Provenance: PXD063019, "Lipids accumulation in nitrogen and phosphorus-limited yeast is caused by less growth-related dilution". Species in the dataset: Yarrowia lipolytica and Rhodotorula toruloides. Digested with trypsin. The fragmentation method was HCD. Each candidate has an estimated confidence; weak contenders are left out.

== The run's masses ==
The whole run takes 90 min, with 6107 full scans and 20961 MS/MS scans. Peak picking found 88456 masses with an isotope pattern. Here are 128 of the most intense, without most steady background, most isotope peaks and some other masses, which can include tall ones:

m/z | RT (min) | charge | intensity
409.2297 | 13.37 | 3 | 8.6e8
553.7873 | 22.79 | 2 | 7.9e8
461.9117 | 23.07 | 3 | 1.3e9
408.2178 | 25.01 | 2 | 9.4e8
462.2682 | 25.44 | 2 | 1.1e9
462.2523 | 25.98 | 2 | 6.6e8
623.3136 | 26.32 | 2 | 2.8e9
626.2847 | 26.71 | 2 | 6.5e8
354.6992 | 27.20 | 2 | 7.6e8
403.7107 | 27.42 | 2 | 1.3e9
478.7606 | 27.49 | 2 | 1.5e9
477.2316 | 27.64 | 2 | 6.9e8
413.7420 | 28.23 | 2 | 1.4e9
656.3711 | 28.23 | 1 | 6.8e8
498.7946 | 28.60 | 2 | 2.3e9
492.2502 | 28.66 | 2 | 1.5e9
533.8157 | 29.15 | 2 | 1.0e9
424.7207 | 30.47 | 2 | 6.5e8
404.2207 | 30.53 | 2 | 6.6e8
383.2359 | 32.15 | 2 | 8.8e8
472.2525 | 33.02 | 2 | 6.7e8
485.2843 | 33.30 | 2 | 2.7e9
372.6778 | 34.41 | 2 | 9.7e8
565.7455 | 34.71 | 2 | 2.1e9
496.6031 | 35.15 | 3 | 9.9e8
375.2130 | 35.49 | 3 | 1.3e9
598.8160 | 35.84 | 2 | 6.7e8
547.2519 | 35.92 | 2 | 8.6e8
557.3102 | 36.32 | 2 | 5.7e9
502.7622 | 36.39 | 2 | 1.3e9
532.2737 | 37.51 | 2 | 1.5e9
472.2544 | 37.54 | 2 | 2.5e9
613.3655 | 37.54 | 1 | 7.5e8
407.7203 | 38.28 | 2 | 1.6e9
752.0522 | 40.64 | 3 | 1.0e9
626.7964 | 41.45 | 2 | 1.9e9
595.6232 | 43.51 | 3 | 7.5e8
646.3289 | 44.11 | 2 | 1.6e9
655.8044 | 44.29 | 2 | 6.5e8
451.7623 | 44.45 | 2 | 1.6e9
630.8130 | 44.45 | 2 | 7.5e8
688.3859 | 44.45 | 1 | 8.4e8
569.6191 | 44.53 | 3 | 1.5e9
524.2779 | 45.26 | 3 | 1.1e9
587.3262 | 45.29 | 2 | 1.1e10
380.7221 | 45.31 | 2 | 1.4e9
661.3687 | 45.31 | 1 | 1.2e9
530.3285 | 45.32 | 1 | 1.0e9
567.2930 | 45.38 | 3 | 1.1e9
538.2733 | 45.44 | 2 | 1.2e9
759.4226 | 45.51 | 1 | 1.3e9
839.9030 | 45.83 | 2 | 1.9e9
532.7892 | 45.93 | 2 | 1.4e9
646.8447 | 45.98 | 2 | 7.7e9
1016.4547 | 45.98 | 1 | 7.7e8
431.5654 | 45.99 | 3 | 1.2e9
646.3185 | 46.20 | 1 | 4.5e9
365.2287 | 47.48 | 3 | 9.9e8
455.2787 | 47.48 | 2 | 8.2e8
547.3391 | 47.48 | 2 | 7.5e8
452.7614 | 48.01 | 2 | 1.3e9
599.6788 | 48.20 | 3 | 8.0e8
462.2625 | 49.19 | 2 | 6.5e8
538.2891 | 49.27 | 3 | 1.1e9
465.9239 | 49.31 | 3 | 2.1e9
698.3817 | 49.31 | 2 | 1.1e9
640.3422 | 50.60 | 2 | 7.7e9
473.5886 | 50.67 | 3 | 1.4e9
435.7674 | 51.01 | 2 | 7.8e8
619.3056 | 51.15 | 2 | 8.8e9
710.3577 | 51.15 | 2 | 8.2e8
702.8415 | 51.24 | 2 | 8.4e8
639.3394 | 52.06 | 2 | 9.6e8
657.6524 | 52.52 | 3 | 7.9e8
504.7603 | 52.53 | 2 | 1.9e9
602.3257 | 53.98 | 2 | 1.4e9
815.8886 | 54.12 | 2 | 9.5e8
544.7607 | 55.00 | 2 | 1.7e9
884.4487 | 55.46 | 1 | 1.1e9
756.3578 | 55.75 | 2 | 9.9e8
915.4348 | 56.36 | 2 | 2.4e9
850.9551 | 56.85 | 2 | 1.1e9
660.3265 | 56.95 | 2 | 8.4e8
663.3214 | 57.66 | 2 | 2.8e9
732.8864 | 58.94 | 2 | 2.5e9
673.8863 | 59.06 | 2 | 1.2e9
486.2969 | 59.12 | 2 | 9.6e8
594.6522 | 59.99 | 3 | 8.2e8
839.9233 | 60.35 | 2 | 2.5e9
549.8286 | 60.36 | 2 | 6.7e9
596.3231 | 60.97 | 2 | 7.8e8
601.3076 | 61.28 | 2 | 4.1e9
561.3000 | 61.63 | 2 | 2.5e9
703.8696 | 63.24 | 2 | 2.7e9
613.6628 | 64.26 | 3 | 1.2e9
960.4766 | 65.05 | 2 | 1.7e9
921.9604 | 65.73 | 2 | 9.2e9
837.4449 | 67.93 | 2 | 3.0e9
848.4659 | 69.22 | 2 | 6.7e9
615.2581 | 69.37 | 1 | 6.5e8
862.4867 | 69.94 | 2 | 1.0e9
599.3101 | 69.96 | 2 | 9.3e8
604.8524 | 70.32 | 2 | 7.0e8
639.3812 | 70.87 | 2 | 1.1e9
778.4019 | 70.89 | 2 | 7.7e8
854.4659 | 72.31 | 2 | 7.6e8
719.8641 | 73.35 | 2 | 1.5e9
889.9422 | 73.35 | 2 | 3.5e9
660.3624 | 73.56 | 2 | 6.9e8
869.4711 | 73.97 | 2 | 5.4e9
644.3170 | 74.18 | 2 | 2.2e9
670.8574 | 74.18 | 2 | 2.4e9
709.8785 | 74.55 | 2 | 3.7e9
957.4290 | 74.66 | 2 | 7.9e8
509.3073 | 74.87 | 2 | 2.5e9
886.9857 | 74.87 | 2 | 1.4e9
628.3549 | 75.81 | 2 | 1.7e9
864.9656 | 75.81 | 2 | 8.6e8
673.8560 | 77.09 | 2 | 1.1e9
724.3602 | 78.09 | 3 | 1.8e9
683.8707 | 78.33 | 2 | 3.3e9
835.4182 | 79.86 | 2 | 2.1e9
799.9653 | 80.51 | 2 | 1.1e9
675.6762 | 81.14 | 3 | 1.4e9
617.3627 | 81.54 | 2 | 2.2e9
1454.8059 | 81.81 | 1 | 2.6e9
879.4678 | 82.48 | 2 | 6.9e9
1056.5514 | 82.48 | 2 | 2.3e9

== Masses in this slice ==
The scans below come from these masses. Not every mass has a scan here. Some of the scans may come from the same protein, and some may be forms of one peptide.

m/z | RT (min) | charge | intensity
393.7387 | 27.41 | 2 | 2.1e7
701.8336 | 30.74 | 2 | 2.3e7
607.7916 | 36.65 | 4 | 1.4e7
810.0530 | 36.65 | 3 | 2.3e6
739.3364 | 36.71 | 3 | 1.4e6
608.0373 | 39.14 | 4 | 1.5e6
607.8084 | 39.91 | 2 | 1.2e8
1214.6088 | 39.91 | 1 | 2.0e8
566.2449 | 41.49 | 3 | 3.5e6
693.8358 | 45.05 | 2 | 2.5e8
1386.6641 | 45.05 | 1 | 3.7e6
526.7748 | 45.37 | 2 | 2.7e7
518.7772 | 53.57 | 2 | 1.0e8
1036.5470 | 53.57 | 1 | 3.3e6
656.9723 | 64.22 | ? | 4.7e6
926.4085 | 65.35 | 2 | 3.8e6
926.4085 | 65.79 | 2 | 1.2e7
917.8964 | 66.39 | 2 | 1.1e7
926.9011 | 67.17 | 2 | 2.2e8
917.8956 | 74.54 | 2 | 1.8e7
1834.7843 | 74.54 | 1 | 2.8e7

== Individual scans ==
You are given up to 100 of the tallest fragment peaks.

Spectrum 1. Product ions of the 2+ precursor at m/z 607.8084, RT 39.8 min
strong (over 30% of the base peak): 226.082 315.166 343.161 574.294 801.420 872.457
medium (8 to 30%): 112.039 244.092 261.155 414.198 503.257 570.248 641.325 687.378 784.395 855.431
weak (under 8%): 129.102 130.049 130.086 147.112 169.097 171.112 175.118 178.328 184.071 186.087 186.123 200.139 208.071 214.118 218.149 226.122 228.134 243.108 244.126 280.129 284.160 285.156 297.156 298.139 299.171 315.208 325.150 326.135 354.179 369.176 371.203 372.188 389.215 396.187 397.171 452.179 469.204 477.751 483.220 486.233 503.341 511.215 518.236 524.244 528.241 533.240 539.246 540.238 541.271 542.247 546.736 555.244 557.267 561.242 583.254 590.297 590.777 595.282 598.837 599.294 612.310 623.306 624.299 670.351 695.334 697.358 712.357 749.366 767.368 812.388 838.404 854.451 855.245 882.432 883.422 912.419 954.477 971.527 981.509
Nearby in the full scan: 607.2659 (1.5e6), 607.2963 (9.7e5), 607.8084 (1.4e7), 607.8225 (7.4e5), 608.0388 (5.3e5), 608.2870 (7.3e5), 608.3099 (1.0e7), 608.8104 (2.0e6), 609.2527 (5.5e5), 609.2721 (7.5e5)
Assigned peaks: 872.457 (y8), 226.082 (b2-18), 343.161 (b3), 801.420 (y7), 574.294 (y5), 315.166 (a3), 503.257 (y4), 414.198 (b4), 244.092 (b2), 687.378 (y6), 641.325 (b6), 855.431 (y8-17), 784.395 (y7-17), 261.155 (y2), 971.527 (y9), 186.123 (int(NV-28)), 528.241 (b5), 129.102 (y1-18), 372.188 (y3-17), 624.299 (b6-17), 147.112 (y1), 389.215 (y3), 486.233 (y4-17), 557.267 (y5-17), 511.215 (b5-17), 397.171 (b4-17), 214.118 (int(NV)), 325.150 (b3-18), 599.294 (precursor-17^2+), 243.108 (int(NQ)), 371.203 (y3-18), 285.156 (int(NVA)), 130.049 (b1), 299.171 (int(ANL)), 326.135 (b3-17), 670.351 (y6-17), 712.357 (b7), 695.334 (b7-17), 130.086 (y1-17), 171.112 (int(VA)), 244.126 (y2-17), 186.087 (int(AN)), 228.134 (int(NL)), 396.187 (b4-18), 200.139 (int(NL-28)), 477.751 (y9-17^2+)
Peptide: (ac)-SNVANLANQNK
Estimated probability: 0.99

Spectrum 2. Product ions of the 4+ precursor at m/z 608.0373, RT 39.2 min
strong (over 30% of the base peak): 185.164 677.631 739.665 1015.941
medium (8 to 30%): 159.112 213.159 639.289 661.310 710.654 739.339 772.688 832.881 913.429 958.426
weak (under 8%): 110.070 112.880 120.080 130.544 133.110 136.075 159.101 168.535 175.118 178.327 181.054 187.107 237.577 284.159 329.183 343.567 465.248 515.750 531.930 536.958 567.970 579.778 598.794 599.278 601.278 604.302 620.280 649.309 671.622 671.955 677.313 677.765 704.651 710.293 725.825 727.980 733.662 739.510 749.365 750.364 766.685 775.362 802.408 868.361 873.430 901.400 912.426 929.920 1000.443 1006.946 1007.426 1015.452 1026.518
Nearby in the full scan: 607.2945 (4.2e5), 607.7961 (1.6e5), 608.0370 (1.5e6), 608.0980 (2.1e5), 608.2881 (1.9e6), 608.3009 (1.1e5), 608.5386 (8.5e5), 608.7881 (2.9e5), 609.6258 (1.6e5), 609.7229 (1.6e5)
Assigned peaks: 739.665 (y20^3+), 677.631 (y18^3+), 1015.941 (y18^2+), 185.164 (a2), 159.112 (int(VS-28)), 772.688 (y21^3+), 710.654 (y19^3+), 639.289 (y17^3+), 661.310 (y11^2+), 213.159 (b2), 832.881 (y14^2+), 913.429 (b17^2+), 958.426 (y17^2+), 775.362 (y13^2+), 601.278 (y15^3+), 1007.426 (y18-17^2+), 187.107 (int(VS)), 929.920 (y16^2+), 725.825 (y12^2+), 604.302 (y5), 901.400 (y15^2+), 175.118 (y1), 1006.946 (y18-18^2+), 136.075 (imm. Y), 620.280 (y16^3+), 110.070 (imm. H), 579.778 (y10^2+)
Peptide: LVSVN(deam)GGHDVEYREPGDNVSER
Estimated probability: 0.98

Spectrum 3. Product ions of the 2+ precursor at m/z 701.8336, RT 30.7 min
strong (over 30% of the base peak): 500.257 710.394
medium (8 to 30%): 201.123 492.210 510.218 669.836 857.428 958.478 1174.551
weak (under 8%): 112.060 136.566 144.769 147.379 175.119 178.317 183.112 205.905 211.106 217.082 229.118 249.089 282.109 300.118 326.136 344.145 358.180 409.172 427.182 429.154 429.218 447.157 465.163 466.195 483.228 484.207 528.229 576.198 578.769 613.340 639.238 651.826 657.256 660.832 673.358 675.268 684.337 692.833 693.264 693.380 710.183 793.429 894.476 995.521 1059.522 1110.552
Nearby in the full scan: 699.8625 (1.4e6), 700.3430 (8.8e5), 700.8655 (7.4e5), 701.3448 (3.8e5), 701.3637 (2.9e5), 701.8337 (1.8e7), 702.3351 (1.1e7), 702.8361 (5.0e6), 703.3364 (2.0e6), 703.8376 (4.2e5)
Assigned peaks: 710.394 (y6), 500.257 (y4), 857.428 (y7), 669.836 (precursor-64^2+), 958.478 (y8), 1174.551 (y10), 201.123 (a2), 528.229 (b5-18), 894.476 (y8-64), 1110.552 (y10-64), 793.429 (y7-64), 675.268 (b6-18), 1059.522 (y9), 429.218 (y7^2+), 326.136 (b3-18), 427.182 (b4-18), 211.106 (b2-18), 483.228 (y4-17), 613.340 (y5), 358.180 (int(M(ox)PL)), 344.145 (b3), 995.521 (y9-64), 249.089 (int(TM(ox))), 229.118 (b2), 578.769 (y10-18^2+), 692.833 (precursor-18^2+), 465.163 (int(DTTM(ox))), 217.082 (int(DT)), 175.119 (y1)
Peptide: EVDTTM(ox)PLPNNR
Estimated probability: 0.99

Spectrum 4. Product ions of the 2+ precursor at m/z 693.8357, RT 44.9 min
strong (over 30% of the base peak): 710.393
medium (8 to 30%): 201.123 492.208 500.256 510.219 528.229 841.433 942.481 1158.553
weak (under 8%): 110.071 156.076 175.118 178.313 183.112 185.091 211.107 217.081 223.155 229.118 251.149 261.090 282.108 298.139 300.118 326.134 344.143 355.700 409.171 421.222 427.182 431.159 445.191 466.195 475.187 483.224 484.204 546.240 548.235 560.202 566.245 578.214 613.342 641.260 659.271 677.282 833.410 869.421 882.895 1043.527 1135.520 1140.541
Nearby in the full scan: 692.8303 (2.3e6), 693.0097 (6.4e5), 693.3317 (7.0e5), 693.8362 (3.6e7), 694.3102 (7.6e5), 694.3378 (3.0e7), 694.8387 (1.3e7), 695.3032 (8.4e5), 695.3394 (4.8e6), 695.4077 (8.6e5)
Relative to scan 3, this peptide measures about 16.00 Da lighter. Shared peaks include scan 3's b2, b3, y1, y4, y5 and y6. Shifted by that mass, divided by the ion's charge: scan 3's y7 to 841.433, y7^2+ to 421.222, y8 to 942.481, y9 to 1043.527, y10 to 1158.553.
Assigned peaks: 710.393 (y6), 841.433 (y7), 500.256 (y4), 1158.553 (y10), 942.481 (y8), 201.123 (a2), 528.229 (b5-18), 1043.527 (y9), 659.271 (b6-18), 326.134 (b3-18), 427.182 (b4-18), 211.107 (b2-18), 546.240 (b5), 677.282 (b6), 613.342 (y5), 445.191 (b4), 229.118 (b2), 344.143 (b3), 217.081 (int(DT)), 355.700 (y6^2+), 421.222 (y7^2+), 175.118 (y1), 1140.541 (y10-18)
Peptide: EVDTTMPLPNNR
Estimated probability: 0.99

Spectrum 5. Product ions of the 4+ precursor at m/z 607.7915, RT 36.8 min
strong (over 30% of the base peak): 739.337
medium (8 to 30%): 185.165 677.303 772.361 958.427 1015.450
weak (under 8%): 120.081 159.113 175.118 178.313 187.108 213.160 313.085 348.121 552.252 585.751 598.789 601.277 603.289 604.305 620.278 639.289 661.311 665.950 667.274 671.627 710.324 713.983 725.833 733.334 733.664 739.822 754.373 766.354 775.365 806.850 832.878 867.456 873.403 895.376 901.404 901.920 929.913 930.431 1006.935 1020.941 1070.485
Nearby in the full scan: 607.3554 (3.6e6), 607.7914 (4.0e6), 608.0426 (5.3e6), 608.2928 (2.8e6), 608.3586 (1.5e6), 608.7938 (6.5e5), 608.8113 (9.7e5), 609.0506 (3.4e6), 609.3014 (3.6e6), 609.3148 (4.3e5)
Against scan 2, the neutral mass is about 0.98 Da lighter. The peaks in common include scan 2's y13^2+, y14^2+, y15^2+, y15^3+, y16^2+, y16^3+, y17^2+ and y17^3+. Shifted by that mass, divided by the ion's charge: scan 2's y18^2+ to 1015.450, y18^3+ to 677.303, y19^3+ to 710.324, y20^3+ to 739.337, y21^3+ to 772.361.
Assigned peaks: 739.337 (y20^3+), 185.165 (a2), 677.303 (y18^3+), 1015.450 (y18^2+), 772.361 (y21^3+), 958.427 (y17^2+), 661.311 (y11^2+), 832.878 (y14^2+), 213.160 (b2), 159.113 (int(VS-28)), 710.324 (y19^3+), 775.365 (y13^2+), 901.404 (y15^2+), 601.277 (y15^3+), 639.289 (y17^3+), 175.118 (y1), 873.403 (y8), 929.913 (y16^2+), 766.354 (y13-18^2+), 604.305 (y5), 725.833 (y12^2+), 187.108 (int(VS)), 603.289 (precursor-18^4+), 1006.935 (y18-17^2+), 620.278 (y16^3+)
Peptide: LVSVNGGHDVEYREPGDNVSER
Estimated probability: 0.99

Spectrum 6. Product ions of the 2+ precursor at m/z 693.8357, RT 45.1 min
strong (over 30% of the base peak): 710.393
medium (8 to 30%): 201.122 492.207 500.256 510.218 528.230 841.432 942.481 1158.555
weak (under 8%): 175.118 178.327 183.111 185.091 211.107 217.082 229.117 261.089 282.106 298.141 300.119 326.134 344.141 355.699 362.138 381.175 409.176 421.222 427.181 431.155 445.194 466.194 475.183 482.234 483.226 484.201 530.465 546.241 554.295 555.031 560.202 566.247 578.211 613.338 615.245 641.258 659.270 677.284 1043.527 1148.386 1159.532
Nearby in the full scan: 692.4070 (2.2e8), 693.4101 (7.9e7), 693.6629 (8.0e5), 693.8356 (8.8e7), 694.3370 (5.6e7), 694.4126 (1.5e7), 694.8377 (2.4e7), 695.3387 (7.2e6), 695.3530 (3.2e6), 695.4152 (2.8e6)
The same precursor as scan 4 and at about the same time. Shared peaks include that scan's y5, y6, y6^2+, y7, y7^2+, y8, y9 and y10.
Assigned peaks: 710.393 (y6), 841.432 (y7), 500.256 (y4), 1158.555 (y10), 942.481 (y8), 201.122 (a2), 528.230 (b5-18), 1043.527 (y9), 427.181 (b4-18), 659.270 (b6-18), 326.134 (b3-18), 483.226 (y4-17), 211.107 (b2-18), 344.141 (b3), 613.338 (y5), 445.194 (b4), 677.284 (b6), 229.117 (b2), 217.082 (int(DT)), 546.241 (b5), 421.222 (y7^2+), 175.118 (y1), 355.699 (y6^2+)
Peptide: EVDTTMPLPNNR
Estimated probability: 0.99

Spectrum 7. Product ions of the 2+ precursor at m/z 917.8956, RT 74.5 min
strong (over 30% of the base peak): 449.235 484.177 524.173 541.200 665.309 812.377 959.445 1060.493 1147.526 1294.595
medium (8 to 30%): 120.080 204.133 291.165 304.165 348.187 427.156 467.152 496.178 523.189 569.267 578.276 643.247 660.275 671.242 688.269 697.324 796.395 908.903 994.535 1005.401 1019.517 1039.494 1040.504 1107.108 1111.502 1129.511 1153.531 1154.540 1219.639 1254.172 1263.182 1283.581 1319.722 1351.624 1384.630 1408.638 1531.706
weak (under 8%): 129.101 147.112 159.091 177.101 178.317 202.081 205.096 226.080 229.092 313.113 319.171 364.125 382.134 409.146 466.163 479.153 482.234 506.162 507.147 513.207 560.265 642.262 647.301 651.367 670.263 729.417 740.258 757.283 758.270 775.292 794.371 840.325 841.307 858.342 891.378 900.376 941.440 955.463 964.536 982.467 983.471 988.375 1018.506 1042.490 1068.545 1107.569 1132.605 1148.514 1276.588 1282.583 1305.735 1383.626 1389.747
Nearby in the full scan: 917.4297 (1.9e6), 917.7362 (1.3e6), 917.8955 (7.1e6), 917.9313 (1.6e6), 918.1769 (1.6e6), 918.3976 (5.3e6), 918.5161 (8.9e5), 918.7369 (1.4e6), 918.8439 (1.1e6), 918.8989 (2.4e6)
Assigned peaks: 1147.526 (y11), 665.309 (y7), 812.377 (y8), 959.445 (y9), 541.200 (b6), 1060.493 (y10), 484.177 (b5), 524.173 (b6-17), 1294.595 (y12), 449.235 (y5), 688.269 (b7), 348.187 (y4), 1408.638 (y14), 1351.624 (y13), 671.242 (b7-17), 578.276 (y6), 660.275 (a7), 427.156 (b4), 291.165 (y3), 204.133 (y2), 1129.511 (y11-18), 1005.401 (b10-18), 523.189 (b6-18), 120.080 (imm. F), 467.152 (b5-17), 226.080 (b2), 775.292 (b8), 670.263 (b7-18), 513.207 (a6), 147.112 (y1), 757.283 (b8-18), 647.301 (y7-18), 941.440 (y9-18), 794.371 (y8-18), 129.101 (y1-18), 409.146 (b4-18), 202.081 (int(NS)), 229.092 (int(NGG)), 1042.490 (y10-18), 758.270 (b8-17), 466.163 (b5-18), 560.265 (y6-18), 313.113 (b3), 1276.588 (y12-18), 858.342 (b9-18)
Peptide: (pyro)-QNSNGGFSTFFSETGSGK
Estimated probability: 0.99
Likely interfering peptide: GFVFTENGWVQSYGSR, 2+, precursor 917.43. Ions: 205.096 (b2), 304.165 (b3), 319.171 (y3), 482.234 (y4), 569.267 (y5), 697.324 (y6), 796.395 (y7), 982.467 (y8), 1039.494 (y9), 1153.531 (y10), 1282.583 (y11), 1383.626 (y12)

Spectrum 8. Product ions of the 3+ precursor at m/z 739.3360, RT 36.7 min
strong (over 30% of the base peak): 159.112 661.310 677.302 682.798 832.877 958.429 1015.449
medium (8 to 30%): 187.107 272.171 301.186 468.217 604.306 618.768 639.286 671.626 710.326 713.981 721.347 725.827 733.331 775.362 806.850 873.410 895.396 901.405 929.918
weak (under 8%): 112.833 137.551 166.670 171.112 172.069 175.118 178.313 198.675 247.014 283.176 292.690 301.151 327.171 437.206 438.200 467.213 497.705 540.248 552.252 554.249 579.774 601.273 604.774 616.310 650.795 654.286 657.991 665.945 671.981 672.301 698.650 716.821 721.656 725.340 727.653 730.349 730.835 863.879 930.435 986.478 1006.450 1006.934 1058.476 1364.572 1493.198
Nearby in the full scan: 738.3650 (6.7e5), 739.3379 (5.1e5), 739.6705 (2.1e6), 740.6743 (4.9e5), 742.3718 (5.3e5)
Against scan 5, this peptide measures about 212.15 Da lighter. The peaks in common include that scan's y14^2+, y15^2+, y16^2+, y17^2+, y17^3+, y18^2+, y18^3+ and y19^3+.
Assigned peaks: 1015.449 (y18^2+), 677.302 (y18^3+), 958.429 (y17^2+), 159.112 (a2), 661.310 (y11^2+), 832.877 (y14^2+), 733.331 (precursor-18^3+), 901.405 (y15^2+), 775.362 (y13^2+), 929.918 (y16^2+), 639.286 (y17^3+), 806.850 (b15^2+), 604.306 (y5), 710.326 (y19^3+), 187.107 (b2), 873.410 (y8), 725.827 (y12^2+), 895.396 (b9), 1006.934 (y18-17^2+), 672.301 (b12^2+), 175.118 (y1), 301.151 (b3), 552.252 (b6), 863.879 (b16^2+), 1006.450 (y18-18^2+), 716.821 (y12-18^2+), 437.206 (y8^2+), 579.774 (y10^2+)
Peptide: SVNGGHDVEYREPGDNVSER
Estimated probability: 0.99

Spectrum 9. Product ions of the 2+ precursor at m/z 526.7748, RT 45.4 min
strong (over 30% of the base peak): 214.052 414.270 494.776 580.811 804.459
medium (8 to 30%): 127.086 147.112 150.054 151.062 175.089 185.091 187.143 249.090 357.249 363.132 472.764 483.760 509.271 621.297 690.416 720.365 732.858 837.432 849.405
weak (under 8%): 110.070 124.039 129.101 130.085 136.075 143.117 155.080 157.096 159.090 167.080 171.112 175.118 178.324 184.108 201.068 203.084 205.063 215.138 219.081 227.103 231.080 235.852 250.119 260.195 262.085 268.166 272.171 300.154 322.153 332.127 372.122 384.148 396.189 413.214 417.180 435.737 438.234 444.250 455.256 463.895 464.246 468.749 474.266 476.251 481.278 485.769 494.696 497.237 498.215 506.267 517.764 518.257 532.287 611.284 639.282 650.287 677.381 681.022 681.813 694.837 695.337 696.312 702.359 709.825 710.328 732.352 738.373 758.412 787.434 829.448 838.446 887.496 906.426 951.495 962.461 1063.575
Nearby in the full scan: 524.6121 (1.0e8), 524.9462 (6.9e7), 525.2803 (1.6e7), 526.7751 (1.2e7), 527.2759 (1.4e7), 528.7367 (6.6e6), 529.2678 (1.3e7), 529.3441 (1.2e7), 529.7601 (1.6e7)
Assigned peaks: 804.459 (y7), 414.270 (y4), 494.776 (precursor-64^2+), 249.090 (b2), 690.416 (y6), 147.112 (y1), 357.249 (y3), 185.091 (b2-64), 363.132 (b3), 476.251 (y8^2+), 129.101 (y1-18), 951.495 (y8), 517.764 (precursor-18^2+), 130.085 (y1-17), 787.434 (y7-17), 518.257 (precursor-17^2+), 444.250 (y8-64^2+), 231.080 (b2-18), 136.075 (imm. Y), 260.195 (y2), 887.496 (y8-64), 639.282 (b5), 611.284 (a5), 268.166 (int(LGP))
Peptide: TM(ox)NYLGPLK
Estimated probability: 0.99

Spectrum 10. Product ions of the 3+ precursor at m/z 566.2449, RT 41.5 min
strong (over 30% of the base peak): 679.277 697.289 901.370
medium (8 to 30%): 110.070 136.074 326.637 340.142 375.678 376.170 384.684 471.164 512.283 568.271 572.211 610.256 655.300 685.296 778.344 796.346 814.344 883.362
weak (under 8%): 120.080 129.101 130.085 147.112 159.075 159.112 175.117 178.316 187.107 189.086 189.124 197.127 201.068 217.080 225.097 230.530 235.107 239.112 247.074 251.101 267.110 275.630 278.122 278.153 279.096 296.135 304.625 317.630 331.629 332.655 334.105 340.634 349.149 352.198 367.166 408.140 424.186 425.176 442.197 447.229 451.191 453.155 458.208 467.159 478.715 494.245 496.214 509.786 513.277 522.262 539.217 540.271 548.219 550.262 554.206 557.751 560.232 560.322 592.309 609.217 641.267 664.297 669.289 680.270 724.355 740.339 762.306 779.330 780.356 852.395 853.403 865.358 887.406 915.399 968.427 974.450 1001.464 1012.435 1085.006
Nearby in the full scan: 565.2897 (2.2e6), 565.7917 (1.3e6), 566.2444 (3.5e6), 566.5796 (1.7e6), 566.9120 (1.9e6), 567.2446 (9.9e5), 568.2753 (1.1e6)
Assigned peaks: 901.370 (y7), 697.289 (b7), 679.277 (b7-18), 685.296 (y5), 471.164 (y3), 572.211 (y4), 883.362 (y7-18), 340.142 (b7-18^2+), 814.344 (y6), 610.256 (b6), 110.070 (imm. H), 778.344 (b8-18), 217.080 (int(SE)), 425.176 (b4), 239.112 (int(TH)), 453.155 (y3-18), 340.634 (b7-17^2+), 189.086 (int(SE-28)), 496.214 (b5), 334.105 (y2), 451.191 (y7^2+), 159.112 (int(SV-28)), 669.289 (a7), 349.149 (b7^2+), 247.074 (y1), 779.330 (b8-17), 187.107 (int(SV)), 225.097 (int(SH)), 442.197 (b9^2+), 159.075 (b2), 1012.435 (b10), 267.110 (int(HE)), 554.206 (y4-18), 352.198 (int(LTH)), 296.135 (b3), 278.122 (b3-18)
Peptide: ASHEANSVSELTHSC(nem)
Estimated probability: 0.99

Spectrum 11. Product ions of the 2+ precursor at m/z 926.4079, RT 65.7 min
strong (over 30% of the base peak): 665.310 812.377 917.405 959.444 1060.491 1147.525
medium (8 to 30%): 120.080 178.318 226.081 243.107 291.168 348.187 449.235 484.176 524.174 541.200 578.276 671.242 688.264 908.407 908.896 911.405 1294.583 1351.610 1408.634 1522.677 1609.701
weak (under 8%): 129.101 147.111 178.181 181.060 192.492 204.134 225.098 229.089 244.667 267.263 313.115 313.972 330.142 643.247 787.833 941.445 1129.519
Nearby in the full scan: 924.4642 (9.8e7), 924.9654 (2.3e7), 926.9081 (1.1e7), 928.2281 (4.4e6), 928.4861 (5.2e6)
Compared with scan 7, this peptide measures about 17.02 Da heavier. The peaks in common include scan 7's y7, y8, y9, y10, y11, y12, y13 and y14. Shifted by that mass: that scan's b2 to 243.107, b3 to 330.142.
Assigned peaks: 917.405 (precursor-18^2+), 1147.525 (y11), 812.377 (y8), 665.310 (y7), 959.444 (y9), 1060.491 (y10), 1408.634 (y14), 1351.610 (y13), 449.235 (y5), 348.187 (y4), 1609.701 (y16), 1294.583 (y12), 541.200 (b6-17), 243.107 (b2), 578.276 (y6), 226.081 (b2-17), 1522.677 (y15), 484.176 (b5-17), 688.264 (b7-17), 291.168 (y3), 120.080 (imm. F), 313.115 (b3-17), 1129.519 (y11-18), 204.134 (y2), 225.098 (b2-18), 330.142 (b3), 129.101 (y1-18), 147.111 (y1)
Peptide: QNSNGGFSTFFSETGSGK
Estimated probability: 0.99

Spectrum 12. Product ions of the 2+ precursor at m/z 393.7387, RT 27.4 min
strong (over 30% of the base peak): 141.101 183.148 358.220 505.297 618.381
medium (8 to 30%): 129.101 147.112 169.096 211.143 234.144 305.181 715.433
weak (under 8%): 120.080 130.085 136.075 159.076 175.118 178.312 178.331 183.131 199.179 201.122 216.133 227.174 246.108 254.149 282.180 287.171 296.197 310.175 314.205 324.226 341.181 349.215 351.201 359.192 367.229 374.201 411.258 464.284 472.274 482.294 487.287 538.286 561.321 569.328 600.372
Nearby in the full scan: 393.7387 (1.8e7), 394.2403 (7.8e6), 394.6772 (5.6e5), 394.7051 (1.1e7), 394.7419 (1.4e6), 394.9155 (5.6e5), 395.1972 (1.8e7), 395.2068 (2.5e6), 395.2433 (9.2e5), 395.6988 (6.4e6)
Assigned peaks: 358.220 (y7^2+), 505.297 (y5), 618.381 (y6), 183.148 (int(PI-28)), 141.101 (a2), 169.096 (b2), 211.143 (int(PI)), 234.144 (y2), 715.433 (y7), 305.181 (y3), 147.112 (y1), 129.101 (y1-18), 282.180 (b3), 216.133 (y2-18), 199.179 (int(II-28)), 487.287 (y5-18), 130.085 (y1-17), 324.226 (int(PII)), 227.174 (int(II)), 359.192 (int(ISAS)), 349.215 (y7-18^2+), 600.372 (y6-18), 374.201 (y4-18), 314.205 (int(IIS)), 464.284 (b5-18), 246.108 (int(SAS)), 411.258 (int(PIIS)), 482.294 (b5), 159.076 (int(SA)), 296.197 (int(IIS-18)), 569.328 (int(PIISAS)), 201.122 (int(IS)), 287.171 (y3-18)
Peptide: APIISASK
Estimated probability: 0.99

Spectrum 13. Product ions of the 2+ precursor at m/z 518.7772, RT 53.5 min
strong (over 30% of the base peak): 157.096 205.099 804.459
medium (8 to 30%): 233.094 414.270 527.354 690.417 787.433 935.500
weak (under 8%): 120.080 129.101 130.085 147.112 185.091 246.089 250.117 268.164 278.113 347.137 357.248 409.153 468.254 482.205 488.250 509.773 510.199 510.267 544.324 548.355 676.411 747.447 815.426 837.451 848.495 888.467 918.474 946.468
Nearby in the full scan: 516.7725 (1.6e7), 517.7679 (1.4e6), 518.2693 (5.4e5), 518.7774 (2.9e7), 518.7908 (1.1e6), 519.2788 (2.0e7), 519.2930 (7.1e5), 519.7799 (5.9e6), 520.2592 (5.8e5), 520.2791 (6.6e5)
Relative to scan 9, the neutral mass is about 16.00 Da lighter. The peaks in common include scan 9's y1, y3, y4, y6 and y7. Moved by the same mass, divided by the ion's charge: scan 9's b2 to 233.094, b3 to 347.137, y8 to 935.500, y8^2+ to 468.254.
Assigned peaks: 804.459 (y7), 205.099 (a2), 414.270 (y4), 690.417 (y6), 233.094 (b2), 527.354 (y5), 935.500 (y8), 787.433 (y7-17), 357.248 (y3), 347.137 (b3), 147.112 (y1), 509.773 (precursor-18^2+), 468.254 (y8^2+), 250.117 (int(NY-28)), 510.199 (b4), 918.474 (y8-17), 246.089 (int(MN)), 482.205 (a4), 510.267 (precursor-17^2+), 130.085 (y1-17), 129.101 (y1-18), 268.164 (int(LGP)), 278.113 (int(NY)), 409.153 (int(MNY))
Peptide: TMNYLGPLK
Estimated probability: 0.99
Likely interfering peptide: STTAQFLLR, 2+, precursor 518.79. Ions: 548.355 (y4), 676.411 (y5), 747.447 (y6), 848.495 (y7)

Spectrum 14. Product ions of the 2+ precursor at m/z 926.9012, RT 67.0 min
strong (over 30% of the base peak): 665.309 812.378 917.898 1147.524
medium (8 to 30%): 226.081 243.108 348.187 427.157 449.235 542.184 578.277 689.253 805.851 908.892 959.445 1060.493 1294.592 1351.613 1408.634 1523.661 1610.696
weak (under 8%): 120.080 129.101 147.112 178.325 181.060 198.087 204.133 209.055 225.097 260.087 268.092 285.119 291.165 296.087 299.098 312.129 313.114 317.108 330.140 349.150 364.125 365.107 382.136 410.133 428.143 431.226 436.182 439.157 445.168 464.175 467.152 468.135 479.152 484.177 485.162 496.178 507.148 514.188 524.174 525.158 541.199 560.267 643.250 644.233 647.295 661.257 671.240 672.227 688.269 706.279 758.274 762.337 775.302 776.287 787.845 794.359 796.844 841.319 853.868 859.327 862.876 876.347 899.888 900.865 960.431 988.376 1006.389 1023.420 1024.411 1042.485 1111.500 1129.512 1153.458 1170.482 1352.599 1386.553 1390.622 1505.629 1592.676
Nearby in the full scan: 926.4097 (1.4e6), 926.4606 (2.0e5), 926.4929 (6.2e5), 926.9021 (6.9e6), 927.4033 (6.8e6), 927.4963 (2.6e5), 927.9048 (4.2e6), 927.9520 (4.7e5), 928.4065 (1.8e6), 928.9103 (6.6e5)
Compared with scan 11, the neutral mass is about 0.99 Da heavier. The peaks in common include scan 11's y7, y8, y9, y10, y11, y12, y13 and y14. Shifted by that mass: that scan's y15 to 1523.661, y16 to 1610.696.
Assigned peaks: 917.898 (precursor-18^2+), 1147.524 (y11), 812.378 (y8), 665.309 (y7), 959.445 (y9), 1060.493 (y10), 1610.696 (y16), 1408.634 (y14), 449.235 (y5), 1523.661 (y15), 1351.613 (y13), 542.184 (b6-17), 348.187 (y4), 243.108 (b2), 1294.592 (y12), 226.081 (b2-17), 805.851 (y16^2+), 689.253 (b7-17), 427.157 (b4-18), 578.277 (y6), 204.133 (y2), 330.140 (b3), 291.165 (y3), 313.114 (b3-17), 225.097 (b2-18), 312.129 (b3-18), 485.162 (b5-17), 862.876 (y17^2+), 120.080 (imm. F), 688.269 (b7-18), 1129.512 (y11-18), 129.101 (y1-18), 541.199 (b6-18), 147.112 (y1), 484.177 (b5-18), 776.287 (b8-17), 1386.553 (b13-18), 445.168 (b4), 1042.485 (y10-18), 1592.676 (y16-18), 560.267 (y6-18), 876.347 (b9-18), 317.108 (int(NSN(deam))), 1170.482 (b11-18), 762.337 (y15^2+), 299.098 (int(NSN(deam)-18)), 428.143 (b4-17), 796.844 (y16-18^2+), 794.359 (y8-18), 260.087 (int(SN(deam)G)), 1023.420 (b10-18), 349.150 (int(GGFS)), 647.295 (y7-18), 1390.622 (y14-18), 775.302 (b8-18), 706.279 (b7), 431.226 (y5-18), 853.868 (y17-18^2+)
Peptide: QNSN(deam)GGFSTFFSETGSGK
Estimated probability: 0.99

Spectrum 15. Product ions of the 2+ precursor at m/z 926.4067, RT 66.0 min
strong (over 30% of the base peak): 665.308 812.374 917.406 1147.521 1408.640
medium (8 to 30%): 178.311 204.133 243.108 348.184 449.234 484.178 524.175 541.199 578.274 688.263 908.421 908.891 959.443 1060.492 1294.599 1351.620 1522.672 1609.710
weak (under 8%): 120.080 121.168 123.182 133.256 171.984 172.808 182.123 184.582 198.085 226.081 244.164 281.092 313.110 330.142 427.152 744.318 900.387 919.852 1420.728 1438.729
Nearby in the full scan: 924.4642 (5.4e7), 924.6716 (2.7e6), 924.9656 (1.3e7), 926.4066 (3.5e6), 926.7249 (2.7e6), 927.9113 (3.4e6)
The same precursor as scan 11 and at about the same time. Shared peaks include that scan's y9, y10, y11, y12, y13, y14, y15 and y16.
Assigned peaks: 917.406 (precursor-18^2+), 1147.521 (y11), 1408.640 (y14), 665.308 (y7), 812.374 (y8), 1060.492 (y10), 959.443 (y9), 1294.599 (y12), 541.199 (b6-17), 449.234 (y5), 1609.710 (y16), 1351.620 (y13), 243.108 (b2), 348.184 (y4), 1522.672 (y15), 204.133 (y2), 484.178 (b5-17), 578.274 (y6), 688.263 (b7-17), 226.081 (b2-17), 330.142 (b3), 120.080 (imm. F), 427.152 (b4-17), 313.110 (b3-17)
Peptide: QNSNGGFSTFFSETGSGK
Estimated probability: 0.99

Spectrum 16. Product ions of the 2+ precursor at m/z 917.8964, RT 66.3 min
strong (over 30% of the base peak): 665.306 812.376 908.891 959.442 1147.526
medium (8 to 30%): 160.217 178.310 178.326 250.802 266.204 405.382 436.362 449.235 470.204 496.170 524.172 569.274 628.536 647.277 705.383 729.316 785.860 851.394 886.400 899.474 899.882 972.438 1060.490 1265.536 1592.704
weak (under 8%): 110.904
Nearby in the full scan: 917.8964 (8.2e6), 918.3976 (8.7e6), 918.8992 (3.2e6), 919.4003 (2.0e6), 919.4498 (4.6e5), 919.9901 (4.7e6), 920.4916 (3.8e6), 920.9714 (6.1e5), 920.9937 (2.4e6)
Same precursor as scan 7, but 8 min earlier. Shared peaks include scan 7's y5, y7, y8, y9, y10 and y11.
Assigned peaks: 908.891 (precursor-18^2+), 1147.526 (y11), 665.306 (y7), 812.376 (y8), 959.442 (y9), 449.235 (y5), 524.172 (b6-17), 1060.490 (y10)
Peptide: (pyro)-QNSNGGFSTFFSETGSGK
Estimated probability: 0.90

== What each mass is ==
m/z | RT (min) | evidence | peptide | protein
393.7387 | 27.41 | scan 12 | APIISASK | Tubulin alpha chain (A0A0K3CRK8)
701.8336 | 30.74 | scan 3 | EVDTTM(ox)PLPNNR | FGENESH: predicted gene_2.406 protein (A0A0K3CDY1)
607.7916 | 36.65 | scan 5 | LVSVNGGHDVEYREPGDNVSER | FGENESH: predicted gene_2.406 protein (A0A0K3CDY1)
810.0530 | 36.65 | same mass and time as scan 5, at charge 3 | LVSVNGGHDVEYREPGDNVSER | FGENESH: predicted gene_2.406 protein (A0A0K3CDY1)
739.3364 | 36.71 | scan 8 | SVNGGHDVEYREPGDNVSER | FGENESH: predicted gene_2.406 protein (A0A0K3CDY1)
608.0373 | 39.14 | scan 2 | LVSVN(deam)GGHDVEYREPGDNVSER | FGENESH: predicted gene_2.406 protein (A0A0K3CDY1)
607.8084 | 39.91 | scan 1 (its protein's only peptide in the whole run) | (ac)-SNVANLANQNK | Small nuclear ribonucleoprotein Sm D2 (A0A061BHK0) (rests on one peptide)
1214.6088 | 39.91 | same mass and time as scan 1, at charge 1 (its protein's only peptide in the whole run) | (ac)-SNVANLANQNK | Small nuclear ribonucleoprotein Sm D2 (A0A061BHK0) (rests on one peptide)
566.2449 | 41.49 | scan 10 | ASHEANSVSELTHSC(nem) | Tubulin alpha chain (A0A0K3CRK8)
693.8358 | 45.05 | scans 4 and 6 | EVDTTMPLPNNR | FGENESH: predicted gene_2.406 protein (A0A0K3CDY1)
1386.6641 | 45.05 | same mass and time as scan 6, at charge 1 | EVDTTMPLPNNR | FGENESH: predicted gene_2.406 protein (A0A0K3CDY1)
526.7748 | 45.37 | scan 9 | TM(ox)NYLGPLK | FGENESH: predicted gene_2.406 protein (A0A0K3CDY1)
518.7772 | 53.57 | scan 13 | TMNYLGPLK | FGENESH: predicted gene_2.406 protein (A0A0K3CDY1)
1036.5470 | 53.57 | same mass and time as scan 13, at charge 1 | TMNYLGPLK | FGENESH: predicted gene_2.406 protein (A0A0K3CDY1)
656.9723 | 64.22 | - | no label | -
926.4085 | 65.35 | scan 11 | QNSNGGFSTFFSETGSGK | Tubulin alpha chain (A0A0K3CRK8)
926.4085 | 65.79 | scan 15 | QNSNGGFSTFFSETGSGK | Tubulin alpha chain (A0A0K3CRK8)
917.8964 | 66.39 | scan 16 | (pyro)-QNSNGGFSTFFSETGSGK | Tubulin alpha chain (A0A0K3CRK8)
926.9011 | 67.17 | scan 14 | QNSN(deam)GGFSTFFSETGSGK | Tubulin alpha chain (A0A0K3CRK8)
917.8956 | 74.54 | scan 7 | (pyro)-QNSNGGFSTFFSETGSGK | Tubulin alpha chain (A0A0K3CRK8)
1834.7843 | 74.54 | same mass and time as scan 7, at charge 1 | (pyro)-QNSNGGFSTFFSETGSGK | Tubulin alpha chain (A0A0K3CRK8)

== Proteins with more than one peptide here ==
- Scans 2, 3, 4, 5, 6, 8, 9 and 13: 4 peptides of FGENESH: predicted gene_2.406 protein (FGENESH: predicted gene_2.406, A0A0K3CDY1). These scans cover residues 62-73, 177-185 and 270-291 of its 1773 residues.
- Scans 7, 10, 11, 12, 14, 15 and 16: 3 peptides of Tubulin alpha chain (FGENESH: predicted gene_11.138, A0A0K3CRK8). These scans cover residues 44-61 and 274-296 of its 448 residues.